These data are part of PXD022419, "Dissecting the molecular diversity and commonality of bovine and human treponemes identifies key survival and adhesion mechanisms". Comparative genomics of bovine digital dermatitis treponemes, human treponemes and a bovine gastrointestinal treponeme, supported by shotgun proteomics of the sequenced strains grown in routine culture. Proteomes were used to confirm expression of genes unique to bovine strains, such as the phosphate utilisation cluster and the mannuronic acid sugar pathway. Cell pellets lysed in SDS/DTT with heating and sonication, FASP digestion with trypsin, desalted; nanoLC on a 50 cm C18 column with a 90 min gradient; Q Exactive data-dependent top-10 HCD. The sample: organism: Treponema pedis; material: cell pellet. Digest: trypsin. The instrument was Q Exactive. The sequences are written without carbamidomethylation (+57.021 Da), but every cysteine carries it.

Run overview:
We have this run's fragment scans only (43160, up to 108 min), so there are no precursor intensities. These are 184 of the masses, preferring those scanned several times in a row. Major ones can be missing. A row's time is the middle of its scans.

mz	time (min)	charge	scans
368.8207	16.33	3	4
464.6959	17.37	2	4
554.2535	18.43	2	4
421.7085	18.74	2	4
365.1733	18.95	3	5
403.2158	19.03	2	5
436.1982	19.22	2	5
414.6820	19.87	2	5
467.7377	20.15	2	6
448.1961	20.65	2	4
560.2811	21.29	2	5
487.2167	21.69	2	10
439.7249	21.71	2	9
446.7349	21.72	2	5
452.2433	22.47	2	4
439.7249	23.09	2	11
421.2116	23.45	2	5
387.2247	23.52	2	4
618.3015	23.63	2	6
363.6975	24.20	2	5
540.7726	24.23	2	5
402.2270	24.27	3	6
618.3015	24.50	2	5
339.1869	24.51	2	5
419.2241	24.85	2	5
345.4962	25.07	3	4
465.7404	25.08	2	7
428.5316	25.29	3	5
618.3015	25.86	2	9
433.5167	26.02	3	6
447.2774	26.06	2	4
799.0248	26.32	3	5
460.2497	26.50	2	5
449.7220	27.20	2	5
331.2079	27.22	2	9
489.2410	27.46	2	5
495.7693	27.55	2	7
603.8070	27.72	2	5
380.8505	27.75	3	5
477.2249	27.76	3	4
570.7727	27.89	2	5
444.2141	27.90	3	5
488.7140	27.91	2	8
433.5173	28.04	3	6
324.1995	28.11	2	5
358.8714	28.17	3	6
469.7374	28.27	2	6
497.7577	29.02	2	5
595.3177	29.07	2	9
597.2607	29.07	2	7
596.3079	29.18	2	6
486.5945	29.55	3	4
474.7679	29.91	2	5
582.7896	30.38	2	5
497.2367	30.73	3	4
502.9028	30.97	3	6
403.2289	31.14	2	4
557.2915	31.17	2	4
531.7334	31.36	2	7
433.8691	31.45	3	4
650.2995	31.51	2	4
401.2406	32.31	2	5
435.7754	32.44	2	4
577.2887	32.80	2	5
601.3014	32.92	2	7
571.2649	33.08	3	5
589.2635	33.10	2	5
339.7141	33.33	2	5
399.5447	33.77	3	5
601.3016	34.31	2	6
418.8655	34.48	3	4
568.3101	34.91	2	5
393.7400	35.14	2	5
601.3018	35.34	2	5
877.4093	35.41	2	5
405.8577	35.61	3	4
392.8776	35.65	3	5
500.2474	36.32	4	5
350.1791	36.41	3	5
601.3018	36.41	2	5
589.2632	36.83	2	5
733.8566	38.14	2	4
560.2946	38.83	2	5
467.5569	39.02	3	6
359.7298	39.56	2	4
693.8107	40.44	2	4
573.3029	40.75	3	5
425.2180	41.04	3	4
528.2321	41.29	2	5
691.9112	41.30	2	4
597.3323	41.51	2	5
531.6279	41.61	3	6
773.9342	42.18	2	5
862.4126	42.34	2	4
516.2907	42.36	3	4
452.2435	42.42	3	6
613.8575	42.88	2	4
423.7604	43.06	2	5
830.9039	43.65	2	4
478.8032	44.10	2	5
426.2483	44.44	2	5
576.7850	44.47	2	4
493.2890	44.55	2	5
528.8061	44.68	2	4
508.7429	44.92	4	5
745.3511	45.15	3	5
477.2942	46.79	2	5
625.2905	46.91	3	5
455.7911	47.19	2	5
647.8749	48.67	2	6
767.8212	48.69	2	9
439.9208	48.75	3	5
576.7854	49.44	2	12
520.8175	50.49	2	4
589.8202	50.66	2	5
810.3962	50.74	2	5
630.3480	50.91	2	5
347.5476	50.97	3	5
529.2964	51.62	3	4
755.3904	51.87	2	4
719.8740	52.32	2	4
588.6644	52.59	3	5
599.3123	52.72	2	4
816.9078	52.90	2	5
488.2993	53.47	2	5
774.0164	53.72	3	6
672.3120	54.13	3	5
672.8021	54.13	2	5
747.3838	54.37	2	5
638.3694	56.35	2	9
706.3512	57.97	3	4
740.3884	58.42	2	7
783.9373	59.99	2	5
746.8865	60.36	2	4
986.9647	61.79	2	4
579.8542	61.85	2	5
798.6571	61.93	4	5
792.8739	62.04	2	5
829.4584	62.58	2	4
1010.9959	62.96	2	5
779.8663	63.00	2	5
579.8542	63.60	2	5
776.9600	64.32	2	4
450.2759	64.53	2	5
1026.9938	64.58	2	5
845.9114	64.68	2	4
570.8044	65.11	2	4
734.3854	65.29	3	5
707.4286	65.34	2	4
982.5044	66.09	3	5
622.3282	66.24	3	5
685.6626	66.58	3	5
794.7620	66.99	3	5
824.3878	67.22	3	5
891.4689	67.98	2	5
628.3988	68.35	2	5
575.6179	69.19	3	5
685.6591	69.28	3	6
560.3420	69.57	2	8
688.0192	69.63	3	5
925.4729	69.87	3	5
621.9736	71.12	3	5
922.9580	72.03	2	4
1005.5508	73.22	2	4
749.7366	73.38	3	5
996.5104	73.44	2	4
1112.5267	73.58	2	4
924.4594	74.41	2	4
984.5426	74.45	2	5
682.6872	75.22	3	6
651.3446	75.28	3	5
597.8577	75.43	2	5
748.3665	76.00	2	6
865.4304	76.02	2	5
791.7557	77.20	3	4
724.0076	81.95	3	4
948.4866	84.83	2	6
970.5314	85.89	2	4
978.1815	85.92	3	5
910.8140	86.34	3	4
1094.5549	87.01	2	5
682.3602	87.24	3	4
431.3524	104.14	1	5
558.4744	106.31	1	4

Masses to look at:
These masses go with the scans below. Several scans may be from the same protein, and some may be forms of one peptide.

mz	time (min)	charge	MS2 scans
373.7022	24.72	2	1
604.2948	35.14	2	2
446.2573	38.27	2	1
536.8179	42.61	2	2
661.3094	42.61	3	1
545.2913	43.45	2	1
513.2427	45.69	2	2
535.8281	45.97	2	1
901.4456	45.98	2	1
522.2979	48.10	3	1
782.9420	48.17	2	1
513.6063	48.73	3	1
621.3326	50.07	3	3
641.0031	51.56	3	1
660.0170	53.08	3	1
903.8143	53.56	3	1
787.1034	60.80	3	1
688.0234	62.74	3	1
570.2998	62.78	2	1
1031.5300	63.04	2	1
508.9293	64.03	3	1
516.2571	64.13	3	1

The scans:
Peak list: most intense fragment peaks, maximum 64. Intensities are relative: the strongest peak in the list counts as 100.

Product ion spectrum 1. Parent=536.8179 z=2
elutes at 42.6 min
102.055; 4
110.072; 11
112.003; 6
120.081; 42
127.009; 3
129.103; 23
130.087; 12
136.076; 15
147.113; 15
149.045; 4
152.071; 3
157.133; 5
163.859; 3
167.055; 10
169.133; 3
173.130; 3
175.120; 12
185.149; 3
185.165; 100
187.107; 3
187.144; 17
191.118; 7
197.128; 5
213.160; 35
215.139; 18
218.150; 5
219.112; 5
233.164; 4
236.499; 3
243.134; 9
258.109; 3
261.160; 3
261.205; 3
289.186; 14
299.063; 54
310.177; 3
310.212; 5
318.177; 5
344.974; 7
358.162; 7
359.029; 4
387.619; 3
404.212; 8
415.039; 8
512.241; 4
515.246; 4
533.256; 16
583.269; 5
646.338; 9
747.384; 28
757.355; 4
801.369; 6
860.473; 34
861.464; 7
Peptide: LVLTIEDAAK
Confidence: secure, 99%
Could also be: -
Labelled peaks: 185.165 (a2), 213.160 (b2), 860.473 (y8), 747.384 (y7), 129.103 (y1-H2O), 215.139 (int. LT), 187.144 (int. LT-CO), 533.256 (y5), 147.113 (y1), 289.186 (y3), 130.087 (y1-NH3), 646.338 (y6), 243.134 (int. IE), 404.212 (y4), 358.162 (int. IED), 218.150 (y2), 197.128 (int. LT-H2O), 102.055 (Imm-E), 515.246 (y5-H2O), 258.109 (int. DAA)

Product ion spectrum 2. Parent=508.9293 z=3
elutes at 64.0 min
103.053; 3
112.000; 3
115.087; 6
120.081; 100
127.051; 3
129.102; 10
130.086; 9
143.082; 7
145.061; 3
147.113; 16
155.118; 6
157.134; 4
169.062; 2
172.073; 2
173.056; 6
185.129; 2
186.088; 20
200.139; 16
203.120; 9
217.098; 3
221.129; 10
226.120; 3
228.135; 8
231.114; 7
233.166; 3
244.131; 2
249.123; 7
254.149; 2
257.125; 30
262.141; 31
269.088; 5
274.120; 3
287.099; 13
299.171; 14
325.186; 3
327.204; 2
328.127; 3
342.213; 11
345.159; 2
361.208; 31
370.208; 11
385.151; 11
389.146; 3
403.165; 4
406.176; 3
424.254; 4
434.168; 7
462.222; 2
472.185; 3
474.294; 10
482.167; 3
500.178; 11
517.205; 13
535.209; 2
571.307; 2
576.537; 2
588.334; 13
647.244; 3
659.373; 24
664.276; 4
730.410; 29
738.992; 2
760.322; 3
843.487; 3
Peptide: DGNFTFLAANIVDK
Confidence: secure, 99%
Could also be: -
Labelled peaks: 120.081 (Imm-F), 262.141 (y2), 361.208 (y3), 257.125 (int. AAN), 730.410 (y7), 659.373 (y6), 186.088 (int. AN), 147.113 (y1), 200.139 (int. NI-CO), 299.171 (int. ANI), 588.334 (y5), 517.205 (b5-H2O), 287.099 (b3), 370.208 (int. LAAN), 221.129 (int. FT-CO), 474.294 (y4), 129.102 (y1-H2O), 130.086 (y1-NH3), 228.135 (int. NI), 249.123 (int. FT), 143.082 (int. AA), 434.168 (b4), 231.114 (int. FT-H2O), 173.056 (b2), 115.087 (int. AA-CO), 269.088 (b3-H2O), 664.276 (b6-H2O), 157.134 (int. LA-CO), 145.061 (a2), 843.487 (y8), 185.129 (int. LA), 244.131 (y2-H2O), 172.073 (int. GN), 571.307 (y5-NH3), 327.204 (int. NIV)

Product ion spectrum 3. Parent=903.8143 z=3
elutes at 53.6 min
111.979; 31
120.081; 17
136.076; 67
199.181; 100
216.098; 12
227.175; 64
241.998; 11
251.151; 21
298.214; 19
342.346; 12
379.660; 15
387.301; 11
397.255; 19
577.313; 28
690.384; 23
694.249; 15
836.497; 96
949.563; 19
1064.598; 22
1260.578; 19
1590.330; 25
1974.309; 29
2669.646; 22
Peptide: IIAAGNSSGAIYNENGLDIPAVTAHIK
Confidence: uncertain, 60%
Could also be: -
Labelled peaks: 199.181 (a2), 836.497 (y8), 136.076 (Imm-Y), 227.175 (b2), 1064.598 (y10), 251.151 (int. HI), 298.214 (b3), 397.255 (y3), 216.098 (int. SGA)

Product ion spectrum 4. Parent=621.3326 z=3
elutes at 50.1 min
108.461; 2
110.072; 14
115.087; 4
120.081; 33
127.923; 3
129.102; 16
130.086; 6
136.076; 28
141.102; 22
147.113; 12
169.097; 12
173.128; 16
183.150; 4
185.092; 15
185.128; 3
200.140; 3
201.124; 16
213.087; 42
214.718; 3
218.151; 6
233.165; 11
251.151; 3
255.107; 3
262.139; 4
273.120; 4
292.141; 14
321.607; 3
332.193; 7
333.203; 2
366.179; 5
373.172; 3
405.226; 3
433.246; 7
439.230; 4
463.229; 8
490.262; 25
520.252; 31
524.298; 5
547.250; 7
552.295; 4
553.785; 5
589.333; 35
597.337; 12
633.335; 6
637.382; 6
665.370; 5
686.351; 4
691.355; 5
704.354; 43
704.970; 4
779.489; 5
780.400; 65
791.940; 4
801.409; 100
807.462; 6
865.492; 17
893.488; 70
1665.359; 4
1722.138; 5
Peptide: FIGPHIDIPAPDVGTNAK
Confidence: secure, 99%
Could also be: -
Labelled peaks: 801.409 (y8), 893.488 (b8), 780.400 (b7), 704.354 (y7), 213.087 (int. PD), 589.333 (y6), 120.081 (Imm-F), 490.262 (y5), 141.102 (int. PA-CO), 865.492 (a8), 129.102 (y1-H2O), 201.124 (y2-NH3), 185.092 (int. PD-CO), 292.141 (int. GPH), 110.072 (Imm-H), 147.113 (y1), 169.097 (int. PA), 233.165 (a2), 463.229 (int. PHID), 433.246 (y4), 332.193 (y3), 637.382 (a6), 130.086 (y1-NH3), 218.151 (y2), 665.370 (b6), 366.179 (int. HID), 524.298 (a5), 686.351 (y7-H2O), 273.120 (int. GTN), 552.295 (b5), 405.226 (int. IGPH), 373.172 (int. DVGT), 251.151 (int. HI), 255.107 (int. GTN-H2O), 200.140 (y2-H2O)

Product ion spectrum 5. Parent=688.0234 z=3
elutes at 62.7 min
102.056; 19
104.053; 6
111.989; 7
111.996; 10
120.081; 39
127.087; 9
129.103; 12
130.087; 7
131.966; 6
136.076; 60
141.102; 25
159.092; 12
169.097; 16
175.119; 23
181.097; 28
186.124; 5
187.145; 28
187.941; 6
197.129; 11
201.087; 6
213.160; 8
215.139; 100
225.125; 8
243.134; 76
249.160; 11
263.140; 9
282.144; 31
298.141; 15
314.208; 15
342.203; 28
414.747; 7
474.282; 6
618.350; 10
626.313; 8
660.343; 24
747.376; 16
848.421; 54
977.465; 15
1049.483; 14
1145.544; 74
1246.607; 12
Peptide: ELVYIPTTPAETSGELWR
Confidence: secure, 99%
Could also be: -
Labelled peaks: 215.139 (a2), 243.134 (b2), 1145.544 (y10), 136.076 (Imm-Y), 848.421 (y7), 342.203 (b3), 141.102 (int. PA-CO), 660.343 (y5), 175.119 (y1), 102.056 (a1), 747.376 (y6), 169.097 (int. PA), 298.141 (int. PAE), 314.208 (a3), 977.465 (y8), 1246.607 (y11), 159.092 (Imm-W), 618.350 (b5), 263.140 (int. VY), 225.125 (b2-H2O), 213.160 (int. LV), 474.282 (y3), 201.087 (int. AE)

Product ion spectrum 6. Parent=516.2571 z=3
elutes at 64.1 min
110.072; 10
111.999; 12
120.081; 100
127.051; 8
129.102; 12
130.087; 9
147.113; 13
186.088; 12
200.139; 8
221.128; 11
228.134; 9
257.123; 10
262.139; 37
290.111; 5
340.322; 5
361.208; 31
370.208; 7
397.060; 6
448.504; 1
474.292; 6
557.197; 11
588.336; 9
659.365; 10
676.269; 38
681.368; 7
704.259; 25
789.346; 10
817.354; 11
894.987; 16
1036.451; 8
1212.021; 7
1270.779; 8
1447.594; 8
Relative to scan 2, this peptide measures about 21.98 Da heavier. Shared peaks include scan 2's y1, y2, y3, y4, y5 and y6.
Peptide: DGNFTFLAANIVDK with a sodium ion in place of a proton (+21.982 Da) (unlocalised)
Confidence: probable, 90%
Could also be: -
Labelled peaks: 120.081 (Imm-F), 676.269 (a6), 262.139 (y2), 361.208 (y3), 704.259 (b6), 147.113 (y1), 186.088 (int. AN), 129.102 (y1-H2O), 817.354 (b7), 557.197 (b5), 257.123 (int. AAN), 659.365 (y6), 130.087 (y1-NH3), 588.336 (y5), 228.134 (int. NI), 200.139 (int. NI-CO), 370.208 (int. LAAN), 474.292 (y4)

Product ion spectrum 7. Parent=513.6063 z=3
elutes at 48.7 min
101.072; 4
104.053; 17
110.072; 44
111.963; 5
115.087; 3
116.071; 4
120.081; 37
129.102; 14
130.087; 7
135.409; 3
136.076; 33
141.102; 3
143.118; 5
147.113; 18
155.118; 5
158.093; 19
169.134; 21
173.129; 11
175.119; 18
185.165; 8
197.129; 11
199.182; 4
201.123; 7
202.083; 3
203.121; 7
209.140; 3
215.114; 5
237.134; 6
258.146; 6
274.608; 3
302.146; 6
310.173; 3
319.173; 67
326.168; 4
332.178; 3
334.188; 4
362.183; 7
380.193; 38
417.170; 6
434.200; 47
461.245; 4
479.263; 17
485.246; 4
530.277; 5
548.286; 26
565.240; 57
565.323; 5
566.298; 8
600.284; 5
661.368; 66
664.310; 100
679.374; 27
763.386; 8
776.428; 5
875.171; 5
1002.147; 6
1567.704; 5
Peptide: ELHVSIPVVMDSGR
Confidence: secure, 99%
Could also be: -
Labelled peaks: 664.310 (y6), 319.173 (y3), 661.368 (b6-H2O), 565.240 (y5), 434.200 (y4), 110.072 (Imm-H), 380.193 (b3), 679.374 (b6), 548.286 (b5-H2O), 169.134 (int. PV-CO), 158.093 (y1-NH3), 175.119 (y1), 104.053 (Imm-M), 479.263 (b4), 173.129 (int. SI-CO), 197.129 (int. PV), 566.298 (b5), 763.386 (y7), 201.123 (int. SI), 362.183 (b3-H2O), 417.170 (y4-NH3), 237.134 (int. HV), 302.146 (y3-NH3), 215.114 (y2-NH3), 776.428 (b7), 461.245 (b4-H2O), 274.608 (y5-NH3++), 209.140 (int. HV-CO)

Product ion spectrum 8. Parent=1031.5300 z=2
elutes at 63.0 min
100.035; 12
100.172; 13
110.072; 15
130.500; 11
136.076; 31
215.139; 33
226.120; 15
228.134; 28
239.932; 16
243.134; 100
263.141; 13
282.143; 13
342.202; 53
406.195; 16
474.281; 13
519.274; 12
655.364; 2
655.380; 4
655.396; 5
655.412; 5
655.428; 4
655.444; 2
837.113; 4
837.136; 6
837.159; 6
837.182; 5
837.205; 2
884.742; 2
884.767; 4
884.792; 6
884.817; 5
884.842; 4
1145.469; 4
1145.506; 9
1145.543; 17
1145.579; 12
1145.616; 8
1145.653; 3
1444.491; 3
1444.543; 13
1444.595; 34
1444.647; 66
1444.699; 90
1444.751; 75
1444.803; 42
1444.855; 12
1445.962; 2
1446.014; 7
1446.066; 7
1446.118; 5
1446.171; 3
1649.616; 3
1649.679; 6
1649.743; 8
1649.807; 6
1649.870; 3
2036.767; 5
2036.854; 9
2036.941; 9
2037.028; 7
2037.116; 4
Same neutral mass as scan 5, at another charge and at about the same time. Recurring here: that scan's b2, b3, y3 and y10.
Peptide: ELVYIPTTPAETSGELWR
Confidence: probable, 90%
Could also be: -
Labelled peaks: 243.134 (b2), 1444.699 (y13), 342.202 (b3), 215.139 (a2), 136.076 (Imm-Y), 1145.543 (y10), 474.281 (y3)

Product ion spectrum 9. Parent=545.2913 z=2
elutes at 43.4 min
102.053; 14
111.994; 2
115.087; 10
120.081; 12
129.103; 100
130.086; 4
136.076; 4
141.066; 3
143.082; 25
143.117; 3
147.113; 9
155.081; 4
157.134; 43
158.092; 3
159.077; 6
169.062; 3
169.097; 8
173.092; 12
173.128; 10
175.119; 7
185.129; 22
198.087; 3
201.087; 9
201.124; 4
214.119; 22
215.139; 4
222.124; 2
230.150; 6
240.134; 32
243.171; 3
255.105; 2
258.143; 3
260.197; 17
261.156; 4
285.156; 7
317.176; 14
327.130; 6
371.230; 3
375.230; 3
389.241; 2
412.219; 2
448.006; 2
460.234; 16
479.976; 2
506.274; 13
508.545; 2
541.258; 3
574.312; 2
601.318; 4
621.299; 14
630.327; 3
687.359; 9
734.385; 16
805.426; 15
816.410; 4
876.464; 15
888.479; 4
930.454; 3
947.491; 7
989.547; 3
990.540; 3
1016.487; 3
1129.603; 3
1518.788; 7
Peptide: AAAAALDMLSR
Confidence: secure, 99%
Could also be: -
Labelled peaks: 143.082 (b2), 214.119 (b3), 734.385 (y6), 876.464 (y8), 805.426 (y7), 621.299 (y5), 506.274 (y4), 115.087 (a2), 285.156 (b4), 175.119 (y1), 947.491 (y9), 930.454 (y9-NH3), 158.092 (y1-NH3), 375.230 (y3)

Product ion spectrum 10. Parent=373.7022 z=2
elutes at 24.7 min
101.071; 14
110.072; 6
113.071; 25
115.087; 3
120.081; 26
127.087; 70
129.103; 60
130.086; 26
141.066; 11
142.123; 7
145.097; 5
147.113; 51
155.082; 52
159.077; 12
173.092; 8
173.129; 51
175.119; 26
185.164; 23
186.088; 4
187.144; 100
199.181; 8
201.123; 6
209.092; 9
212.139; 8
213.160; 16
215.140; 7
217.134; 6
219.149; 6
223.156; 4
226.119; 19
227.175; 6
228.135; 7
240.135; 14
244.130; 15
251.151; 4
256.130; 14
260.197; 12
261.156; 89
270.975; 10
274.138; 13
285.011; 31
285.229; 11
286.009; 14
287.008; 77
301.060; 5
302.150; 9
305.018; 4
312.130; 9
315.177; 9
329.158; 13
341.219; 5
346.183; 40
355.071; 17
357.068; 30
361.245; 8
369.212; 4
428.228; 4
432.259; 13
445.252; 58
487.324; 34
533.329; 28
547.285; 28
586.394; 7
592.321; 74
Peptide: GPFVGNR
Confidence: probable, 95%
Could also be: -
Labelled peaks: 592.321 (y5), 127.087 (a2), 445.252 (y4), 155.082 (b2), 346.183 (y3), 175.119 (y1), 120.081 (Imm-F), 329.158 (y3-NH3), 302.150 (b3), 428.228 (y4-NH3)

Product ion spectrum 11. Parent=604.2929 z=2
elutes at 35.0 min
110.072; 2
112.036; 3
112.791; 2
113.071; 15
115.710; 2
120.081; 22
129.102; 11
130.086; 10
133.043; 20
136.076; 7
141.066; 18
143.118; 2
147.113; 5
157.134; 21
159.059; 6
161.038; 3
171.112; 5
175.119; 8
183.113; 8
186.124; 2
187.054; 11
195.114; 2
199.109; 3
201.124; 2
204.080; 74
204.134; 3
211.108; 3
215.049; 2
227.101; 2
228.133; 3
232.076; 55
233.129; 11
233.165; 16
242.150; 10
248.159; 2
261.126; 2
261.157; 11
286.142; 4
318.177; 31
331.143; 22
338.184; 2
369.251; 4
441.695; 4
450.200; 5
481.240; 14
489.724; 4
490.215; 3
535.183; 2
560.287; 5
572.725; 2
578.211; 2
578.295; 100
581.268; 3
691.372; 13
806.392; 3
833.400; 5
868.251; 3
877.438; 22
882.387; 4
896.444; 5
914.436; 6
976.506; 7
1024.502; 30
Peptide: CAVADIPYGGGK
Confidence: secure, 99%
Could also be: -
Labelled peaks: 578.295 (y6), 204.080 (a2), 232.076 (b2), 318.177 (y4), 331.143 (b3), 877.438 (y9), 133.043 (a1), 481.240 (y5), 691.372 (y7), 261.157 (y3), 129.102 (y1-H2O), 130.086 (y1-NH3), 976.506 (y10), 136.076 (Imm-Y), 171.112 (int. AV), 147.113 (y1), 286.142 (int. VAD), 204.134 (y2), 806.392 (y8), 143.118 (int. AV-CO), 186.124 (y2-H2O)
Apparently also in the isolation window: AIGATTLNEYR (2+, m/z 604.82): 175.119 (y1), 242.150 (b3), 338.184 (y2), 581.268 (y4), 896.444 (y7), 1024.502 (y9)

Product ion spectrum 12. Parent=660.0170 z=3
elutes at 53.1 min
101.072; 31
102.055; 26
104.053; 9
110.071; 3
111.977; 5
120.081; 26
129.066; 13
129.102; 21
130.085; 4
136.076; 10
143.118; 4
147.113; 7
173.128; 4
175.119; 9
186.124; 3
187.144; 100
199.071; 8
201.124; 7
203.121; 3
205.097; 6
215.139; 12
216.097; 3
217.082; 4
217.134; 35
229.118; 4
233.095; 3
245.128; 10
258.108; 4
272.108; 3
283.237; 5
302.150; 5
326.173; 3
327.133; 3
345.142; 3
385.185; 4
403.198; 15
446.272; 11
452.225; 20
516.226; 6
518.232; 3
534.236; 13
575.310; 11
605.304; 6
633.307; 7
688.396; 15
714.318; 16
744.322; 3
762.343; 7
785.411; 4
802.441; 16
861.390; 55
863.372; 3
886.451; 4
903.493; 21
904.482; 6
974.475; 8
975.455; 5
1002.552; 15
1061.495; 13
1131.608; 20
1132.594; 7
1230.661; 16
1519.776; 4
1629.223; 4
Peptide: TLPFGTMVEVTNLENGKK
Confidence: secure, 99%
Could also be: -
Labelled peaks: 187.144 (a2), 217.134 (int. PF-CO), 102.055 (Imm-E), 120.081 (Imm-F), 129.102 (y1-H2O), 903.493 (y8), 1131.608 (y10), 802.441 (y7), 1230.661 (y11), 403.198 (int. PFGT), 688.396 (y6), 1002.552 (y9), 534.236 (int. PFGTM), 215.139 (b2), 575.310 (y5), 446.272 (y4), 245.128 (int. PF), 104.053 (Imm-M), 147.113 (y1), 633.307 (int. PFGTMV), 201.124 (int. VT), 205.097 (int. FG), 302.150 (int. PFG), 785.411 (y7-NH3), 886.451 (y8-NH3), 1519.776 (y14), 173.128 (int. VT-CO), 130.085 (y1-NH3), 229.118 (int. VE), 186.124 (int. GK), 233.095 (int. TM), 216.097 (int. TN)

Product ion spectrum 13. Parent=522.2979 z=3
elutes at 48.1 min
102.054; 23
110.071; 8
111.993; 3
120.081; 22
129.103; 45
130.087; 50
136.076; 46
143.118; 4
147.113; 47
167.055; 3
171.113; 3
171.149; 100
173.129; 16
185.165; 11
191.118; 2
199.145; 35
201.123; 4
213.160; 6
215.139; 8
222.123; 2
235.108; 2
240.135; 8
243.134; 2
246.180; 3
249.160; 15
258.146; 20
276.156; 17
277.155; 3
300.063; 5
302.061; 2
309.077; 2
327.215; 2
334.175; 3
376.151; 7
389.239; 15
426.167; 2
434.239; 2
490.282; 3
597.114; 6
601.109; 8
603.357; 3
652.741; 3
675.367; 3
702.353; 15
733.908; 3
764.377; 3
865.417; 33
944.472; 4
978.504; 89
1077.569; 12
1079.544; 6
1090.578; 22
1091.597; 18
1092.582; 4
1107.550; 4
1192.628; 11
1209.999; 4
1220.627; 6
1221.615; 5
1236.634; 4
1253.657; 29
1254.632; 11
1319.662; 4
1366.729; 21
Peptide: VVLYGIRPYDLEK
Confidence: secure, 99%
Could also be: -
Labelled peaks: 171.149 (a2), 130.087 (y1-NH3), 147.113 (y1), 136.076 (Imm-Y), 129.103 (y1-H2O), 199.145 (b2), 1253.657 (y10), 102.054 (Imm-E), 1090.578 (y9), 1366.729 (y11), 258.146 (y2-H2O), 276.156 (y2), 249.160 (int. LY-CO), 389.239 (y3), 185.165 (int. VL-CO), 215.139 (int. LE-CO), 376.151 (int. PYD), 213.160 (int. VL), 143.118 (int. GI-CO), 1236.634 (y10-NH3), 334.175 (y5++), 764.377 (y6), 171.113 (int. GI), 675.367 (y11-NH3++), 277.155 (int. LY), 327.215 (int. GIR), 243.134 (int. LE)

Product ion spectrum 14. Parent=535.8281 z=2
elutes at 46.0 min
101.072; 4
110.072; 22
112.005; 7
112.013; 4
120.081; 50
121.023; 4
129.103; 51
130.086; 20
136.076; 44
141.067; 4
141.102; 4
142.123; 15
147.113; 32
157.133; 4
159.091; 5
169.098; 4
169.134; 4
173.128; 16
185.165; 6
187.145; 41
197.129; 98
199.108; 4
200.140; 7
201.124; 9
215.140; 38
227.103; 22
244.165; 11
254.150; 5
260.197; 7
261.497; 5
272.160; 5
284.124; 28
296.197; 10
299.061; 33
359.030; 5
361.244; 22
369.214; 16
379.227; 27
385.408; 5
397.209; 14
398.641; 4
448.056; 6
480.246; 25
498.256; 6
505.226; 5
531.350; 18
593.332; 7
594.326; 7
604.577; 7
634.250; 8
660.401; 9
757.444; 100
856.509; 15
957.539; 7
Peptide: ITVPEGLTLK
Confidence: secure, 99%
Could also be: -
Labelled peaks: 757.444 (y7), 197.129 (b2-H2O), 129.103 (y1-H2O), 187.145 (a2), 215.140 (b2), 147.113 (y1), 284.124 (int. PEG), 379.227 (y7++), 361.244 (y3), 227.103 (int. PE), 130.086 (y1-NH3), 531.350 (y5), 173.128 (int. TV-CO), 856.509 (y8), 397.209 (int. PEGL), 296.197 (b3-H2O), 201.124 (int. TV), 260.197 (y2), 498.256 (int. PEGLT), 254.150 (int. GLT-H2O), 272.160 (int. GLT), 199.108 (int. PE-CO)

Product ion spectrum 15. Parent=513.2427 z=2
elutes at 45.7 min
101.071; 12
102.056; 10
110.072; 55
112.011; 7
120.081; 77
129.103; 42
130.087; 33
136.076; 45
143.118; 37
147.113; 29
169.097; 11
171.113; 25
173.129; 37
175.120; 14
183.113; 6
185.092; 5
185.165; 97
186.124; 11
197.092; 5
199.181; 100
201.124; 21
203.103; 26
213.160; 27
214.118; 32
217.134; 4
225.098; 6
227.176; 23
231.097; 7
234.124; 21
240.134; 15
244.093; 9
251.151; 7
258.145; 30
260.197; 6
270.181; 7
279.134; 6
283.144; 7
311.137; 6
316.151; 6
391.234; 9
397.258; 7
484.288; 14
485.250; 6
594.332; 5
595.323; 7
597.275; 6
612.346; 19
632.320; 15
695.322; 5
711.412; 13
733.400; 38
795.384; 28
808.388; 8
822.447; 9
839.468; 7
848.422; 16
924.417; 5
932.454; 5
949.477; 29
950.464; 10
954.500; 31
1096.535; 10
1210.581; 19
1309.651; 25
Peptide: TEYFYFR
Confidence: probable, 85%
Could also be: -
Labelled peaks: 120.081 (Imm-F), 136.076 (Imm-Y), 795.384 (y5), 203.103 (a2), 632.320 (y4), 175.120 (y1), 102.056 (Imm-E), 231.097 (b2), 485.250 (y3), 924.417 (y6)
Apparently also in the isolation window: LVGLSIDQVQSHLK (3+, m/z 512.96): 147.113 (y1), 213.160 (b2), 260.197 (y2), 270.181 (b3), 397.258 (y3), 484.288 (y4), 612.346 (y5), 711.412 (y6), 839.468 (y7), 954.500 (y8)

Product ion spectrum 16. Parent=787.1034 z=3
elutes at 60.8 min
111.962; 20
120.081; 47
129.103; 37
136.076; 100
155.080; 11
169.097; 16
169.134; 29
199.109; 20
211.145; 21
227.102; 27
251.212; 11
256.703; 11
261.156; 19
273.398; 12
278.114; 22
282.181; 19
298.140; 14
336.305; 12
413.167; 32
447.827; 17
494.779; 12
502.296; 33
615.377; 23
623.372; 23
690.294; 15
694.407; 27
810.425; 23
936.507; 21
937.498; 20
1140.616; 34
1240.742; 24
Peptide: APIIVEAANGPVSPEADIILQNK
Confidence: probable, 90%
Could also be: -
Labelled peaks: 129.103 (y1-H2O), 1140.616 (y10), 502.296 (y4), 413.167 (int. PEAD), 694.407 (b7), 623.372 (b6), 615.377 (y5), 936.507 (b10), 261.156 (y2), 282.181 (b3), 169.097 (b2), 298.140 (int. PEA)

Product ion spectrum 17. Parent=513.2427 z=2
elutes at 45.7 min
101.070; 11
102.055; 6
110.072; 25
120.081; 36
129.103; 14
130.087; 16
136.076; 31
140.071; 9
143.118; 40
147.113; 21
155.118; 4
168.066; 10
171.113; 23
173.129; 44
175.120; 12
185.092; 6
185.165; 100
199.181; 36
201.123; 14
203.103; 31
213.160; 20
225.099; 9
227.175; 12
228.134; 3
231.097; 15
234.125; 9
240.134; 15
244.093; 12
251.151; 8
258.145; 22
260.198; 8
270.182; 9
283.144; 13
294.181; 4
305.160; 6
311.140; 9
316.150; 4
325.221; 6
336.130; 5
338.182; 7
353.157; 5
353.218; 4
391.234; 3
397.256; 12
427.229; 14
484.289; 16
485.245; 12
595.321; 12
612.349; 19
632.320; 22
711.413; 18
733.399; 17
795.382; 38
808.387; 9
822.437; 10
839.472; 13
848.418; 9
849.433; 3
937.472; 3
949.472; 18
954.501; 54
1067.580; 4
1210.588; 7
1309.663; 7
The same precursor as scan 15 and at about the same time. The peaks in common include that scan's b2, y1, y4 and y5.
Peptide: TEYFYFR
Confidence: probable, 85%
Could also be: -
Labelled peaks: 795.382 (y5), 120.081 (Imm-F), 136.076 (Imm-Y), 203.103 (a2), 632.320 (y4), 231.097 (b2), 175.120 (y1), 305.160 (y2-NH3), 102.055 (Imm-E)
Apparently also in the isolation window: LVGLSIDQVQSHLK (3+, m/z 512.96): 147.113 (y1), 213.160 (b2), 260.198 (y2), 270.182 (b3), 397.256 (y3), 484.289 (y4), 612.349 (y5), 711.413 (y6), 839.472 (y7), 954.501 (y8), 1067.580 (y9)

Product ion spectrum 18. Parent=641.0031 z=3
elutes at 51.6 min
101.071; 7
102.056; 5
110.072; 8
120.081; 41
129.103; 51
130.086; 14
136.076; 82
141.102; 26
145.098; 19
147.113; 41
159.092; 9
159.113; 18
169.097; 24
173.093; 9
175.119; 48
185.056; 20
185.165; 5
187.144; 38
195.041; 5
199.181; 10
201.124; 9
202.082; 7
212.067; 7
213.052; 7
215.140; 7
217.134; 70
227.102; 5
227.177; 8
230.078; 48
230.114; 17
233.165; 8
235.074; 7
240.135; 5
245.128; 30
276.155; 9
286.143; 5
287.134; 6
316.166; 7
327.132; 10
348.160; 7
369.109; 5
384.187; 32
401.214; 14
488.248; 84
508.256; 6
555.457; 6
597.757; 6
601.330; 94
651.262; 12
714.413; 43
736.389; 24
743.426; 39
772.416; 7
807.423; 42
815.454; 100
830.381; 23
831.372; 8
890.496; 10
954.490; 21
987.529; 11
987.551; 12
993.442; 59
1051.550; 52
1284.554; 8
Peptide: TAGLKEDDYITLLSPER
Confidence: secure, 99%
Could also be: -
Labelled peaks: 815.454 (y7), 601.330 (y5), 488.248 (y4), 136.076 (Imm-Y), 993.442 (b9), 175.119 (y1), 714.413 (y6), 187.144 (int. IT-CO), 384.187 (y3-NH3), 830.381 (b8), 145.098 (a2), 230.114 (b3), 401.214 (y3), 199.181 (int. LL-CO), 173.093 (b2), 201.124 (int. LS), 227.177 (int. LL), 215.140 (int. IT), 287.134 (y2-NH3), 102.056 (Imm-E), 227.102 (int. PE)

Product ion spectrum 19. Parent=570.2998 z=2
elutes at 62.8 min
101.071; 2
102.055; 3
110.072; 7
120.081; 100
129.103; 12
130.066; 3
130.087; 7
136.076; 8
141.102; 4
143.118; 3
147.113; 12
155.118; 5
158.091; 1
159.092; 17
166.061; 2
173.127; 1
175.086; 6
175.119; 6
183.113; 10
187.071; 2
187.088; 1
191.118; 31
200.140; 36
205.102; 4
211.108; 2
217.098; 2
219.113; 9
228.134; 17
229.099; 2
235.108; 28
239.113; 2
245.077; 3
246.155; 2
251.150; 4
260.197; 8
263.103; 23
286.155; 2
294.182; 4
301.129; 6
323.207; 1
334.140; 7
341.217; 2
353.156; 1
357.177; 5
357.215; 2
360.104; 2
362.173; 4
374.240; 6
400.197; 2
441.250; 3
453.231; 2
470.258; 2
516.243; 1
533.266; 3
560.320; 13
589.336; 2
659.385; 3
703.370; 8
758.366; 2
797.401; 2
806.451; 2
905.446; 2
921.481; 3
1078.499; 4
Peptide: AFDFVWNLK
Confidence: secure, 99%
Could also be: -
Labelled peaks: 120.081 (Imm-F), 200.140 (int. NL-CO), 191.118 (a2), 235.108 (int. FD-CO), 263.103 (int. FD), 159.092 (Imm-W), 228.134 (int. NL), 560.320 (y4), 147.113 (y1), 129.103 (y1-H2O), 219.113 (b2), 260.197 (y2), 334.140 (b3), 130.087 (y1-NH3), 301.129 (int. WN), 374.240 (y3), 362.173 (int. DFV), 659.385 (y5), 921.481 (y7), 286.155 (int. VW), 400.197 (int. VWN), 806.451 (y6), 357.215 (y3-NH3)

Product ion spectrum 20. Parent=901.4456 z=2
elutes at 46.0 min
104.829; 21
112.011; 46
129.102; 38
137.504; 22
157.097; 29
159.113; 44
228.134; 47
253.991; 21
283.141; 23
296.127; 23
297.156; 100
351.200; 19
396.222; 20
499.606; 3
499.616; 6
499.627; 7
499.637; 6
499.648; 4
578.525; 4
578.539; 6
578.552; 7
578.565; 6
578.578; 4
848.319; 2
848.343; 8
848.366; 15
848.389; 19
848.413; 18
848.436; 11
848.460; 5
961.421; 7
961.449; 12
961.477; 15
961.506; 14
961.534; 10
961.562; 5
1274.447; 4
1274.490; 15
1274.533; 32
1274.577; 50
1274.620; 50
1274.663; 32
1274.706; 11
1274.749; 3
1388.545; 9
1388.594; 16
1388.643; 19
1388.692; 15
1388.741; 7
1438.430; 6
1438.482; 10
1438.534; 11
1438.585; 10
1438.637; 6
Peptide: GGISVNPSELSENELEK
Confidence: probable, 90%
Could also be: -
Labelled peaks: 297.156 (b4-H2O), 1274.620 (y11), 228.134 (b3), 129.102 (y1-H2O), 396.222 (b5-H2O), 848.389 (y7), 1388.643 (y12), 961.477 (y8)

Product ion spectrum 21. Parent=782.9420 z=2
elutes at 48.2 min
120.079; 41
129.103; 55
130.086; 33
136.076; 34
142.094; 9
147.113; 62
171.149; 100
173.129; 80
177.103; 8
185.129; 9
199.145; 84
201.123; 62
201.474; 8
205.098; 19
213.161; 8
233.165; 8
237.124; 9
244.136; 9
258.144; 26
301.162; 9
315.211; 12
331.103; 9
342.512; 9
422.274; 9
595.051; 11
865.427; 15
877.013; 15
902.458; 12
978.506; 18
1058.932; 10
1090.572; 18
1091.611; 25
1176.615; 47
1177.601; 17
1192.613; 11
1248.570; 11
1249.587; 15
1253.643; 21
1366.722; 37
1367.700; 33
Same neutral mass as scan 13, in a different charge state and at about the same time. Recurring here: that scan's b2, y1, y9, y10 and y11.
Peptide: VVLYGIRPYDLEK
Confidence: probable, 90%
Could also be: -
Labelled peaks: 171.149 (a2), 199.145 (b2), 147.113 (y1), 129.103 (y1-H2O), 1176.615 (b10), 1366.722 (y11), 136.076 (Imm-Y), 130.086 (y1-NH3), 258.144 (y2-H2O), 1253.643 (y10), 1090.572 (y9), 902.458 (y7-H2O)

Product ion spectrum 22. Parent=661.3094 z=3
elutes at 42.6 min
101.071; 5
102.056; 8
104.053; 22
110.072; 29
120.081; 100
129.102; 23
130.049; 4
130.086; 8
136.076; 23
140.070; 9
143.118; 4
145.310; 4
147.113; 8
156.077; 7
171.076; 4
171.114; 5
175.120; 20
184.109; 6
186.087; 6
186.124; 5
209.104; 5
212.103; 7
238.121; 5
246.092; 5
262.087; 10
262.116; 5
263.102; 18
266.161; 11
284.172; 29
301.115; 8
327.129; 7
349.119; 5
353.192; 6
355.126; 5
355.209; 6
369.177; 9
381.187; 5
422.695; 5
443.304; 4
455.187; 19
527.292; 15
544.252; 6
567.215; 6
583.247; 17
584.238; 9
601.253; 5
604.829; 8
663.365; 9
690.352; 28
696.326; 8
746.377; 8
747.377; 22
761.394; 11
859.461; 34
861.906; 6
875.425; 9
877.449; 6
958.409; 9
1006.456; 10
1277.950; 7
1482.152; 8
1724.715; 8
Peptide: QTANGEIFDMNAYTAAHK
Confidence: probable, 90%
Could also be: -
Labelled peaks: 120.081 (Imm-F), 110.072 (Imm-H), 284.172 (y2), 690.352 (y6), 136.076 (Imm-Y), 129.102 (y1-H2O), 104.053 (Imm-M), 455.187 (b5-NH3), 263.102 (int. FD), 583.247 (b6-H2O), 527.292 (y5), 266.161 (y2-H2O), 761.394 (y7), 584.238 (b6-NH3), 875.425 (y8), 958.409 (b9-H2O), 696.326 (b7-H2O), 102.056 (Imm-E), 130.086 (y1-NH3), 301.115 (int. NGE), 147.113 (y1), 212.103 (b2-H2O), 186.087 (int. AN), 355.209 (y3), 101.071 (a1), 381.187 (int. TAAH), 601.253 (b6), 209.104 (int. AH), 246.092 (int. MN)

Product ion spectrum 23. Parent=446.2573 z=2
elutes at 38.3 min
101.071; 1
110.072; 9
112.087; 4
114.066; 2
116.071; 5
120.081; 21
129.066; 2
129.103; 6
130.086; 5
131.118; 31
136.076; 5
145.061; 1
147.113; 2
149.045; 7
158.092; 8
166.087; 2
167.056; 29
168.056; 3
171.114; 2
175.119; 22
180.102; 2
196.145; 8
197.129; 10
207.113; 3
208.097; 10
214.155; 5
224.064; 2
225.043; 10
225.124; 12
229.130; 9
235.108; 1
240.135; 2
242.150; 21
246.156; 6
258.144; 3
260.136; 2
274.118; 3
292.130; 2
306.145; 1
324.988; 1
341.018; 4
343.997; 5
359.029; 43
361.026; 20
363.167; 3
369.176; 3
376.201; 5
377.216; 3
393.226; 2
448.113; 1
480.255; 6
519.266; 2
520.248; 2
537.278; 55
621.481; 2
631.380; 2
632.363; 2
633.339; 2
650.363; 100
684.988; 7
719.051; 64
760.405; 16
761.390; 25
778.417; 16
Peptide: IQLGSFAR
Confidence: secure, 99%
Could also be: -
Labelled peaks: 650.363 (y6), 537.278 (y5), 761.390 (y7-NH3), 175.119 (y1), 120.081 (Imm-F), 242.150 (b2), 778.417 (y7), 760.405 (y7-H2O), 225.124 (b2-NH3), 229.130 (y2-NH3), 158.092 (y1-NH3), 480.255 (y4), 246.156 (y2), 376.201 (y3-NH3), 214.155 (a2), 112.087 (Imm-R-NH3), 258.144 (int. LGS), 363.167 (int. GSFA), 207.113 (int. SF-CO), 274.118 (int. GSF-H2O), 292.130 (int. GSF), 240.135 (int. LGS-H2O), 519.266 (y5-H2O), 520.248 (y5-NH3), 393.226 (y3), 633.339 (y6-NH3), 171.114 (int. LG), 260.136 (y5-H2O++), 145.061 (int. GS), 235.108 (int. SF), 306.145 (int. SFA), 101.071 (Imm-Q)

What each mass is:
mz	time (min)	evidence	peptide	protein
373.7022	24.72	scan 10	GPFVGNR	rlpA
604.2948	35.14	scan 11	CAVADIPYGGGK	gdhA
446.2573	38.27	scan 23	IQLGSFAR	rlpA
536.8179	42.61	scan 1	LVLTIEDAAK	gdhA
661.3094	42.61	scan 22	QTANGEIFDMNAYTAAHK	rlpA
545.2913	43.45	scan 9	AAAAALDMLSR	rlpA
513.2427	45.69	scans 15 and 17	TEYFYFR	mltG
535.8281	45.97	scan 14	ITVPEGLTLK	mltG
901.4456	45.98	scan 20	GGISVNPSELSENELEK	gdhA
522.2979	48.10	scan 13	VVLYGIRPYDLEK	rlpA
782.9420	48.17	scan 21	VVLYGIRPYDLEK	rlpA
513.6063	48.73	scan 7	ELHVSIPVVMDSGR	gdhA
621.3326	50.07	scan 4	FIGPHIDIPAPDVGTNAK	gdhA
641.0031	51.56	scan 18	TAGLKEDDYITLLSPER	gdhA
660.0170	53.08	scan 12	TLPFGTMVEVTNLENGKK	rlpA
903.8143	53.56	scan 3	IIAAGNSSGAIYNENGLDIPAVTAHIK (uncertain)	gdhA, if the peptide is right
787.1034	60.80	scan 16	APIIVEAANGPVSPEADIILQNK	gdhA
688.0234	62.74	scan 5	ELVYIPTTPAETSGELWR	rlpA
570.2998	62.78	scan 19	AFDFVWNLK	gdhA
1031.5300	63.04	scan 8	ELVYIPTTPAETSGELWR	rlpA
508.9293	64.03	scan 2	DGNFTFLAANIVDK	5'-Nucleotidase C-terminal domain-containing protein (A0AA87NRB0)
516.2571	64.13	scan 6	DGNFTFLAANIVDK plus a sodium ion in place of a proton (+21.982 Da), site not determined	5'-Nucleotidase C-terminal domain-containing protein (A0AA87NRB0)

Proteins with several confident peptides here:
- Scans 1, 4, 7, 11, 16, 18, 19 and 20: 8 peptides of Glutamate dehydrogenase (gdhA, S6A4N9, Treponema pedis). These scans cover residues 8-48, 92-120, 132-149, 307-329 and 376-384 of its 412 residues. Scan 3 may belong here too.
- Scans 5, 8, 9, 10, 12, 13, 21, 22 and 23: 7 peptides of Probable endolytic peptidoglycan transglycosylase RlpA (rlpA, S5ZQS7, Treponema pedis). These scans cover residues 42-77, 86-92, 99-109, 243-268 and 297-309 of its 329 residues.
- Scans 14, 15 and 17: 2 peptides of Endolytic murein transglycosylase (mltG, S5ZUZ2, Treponema pedis). These scans cover residues 110-119 and 301-307 of its 342 residues.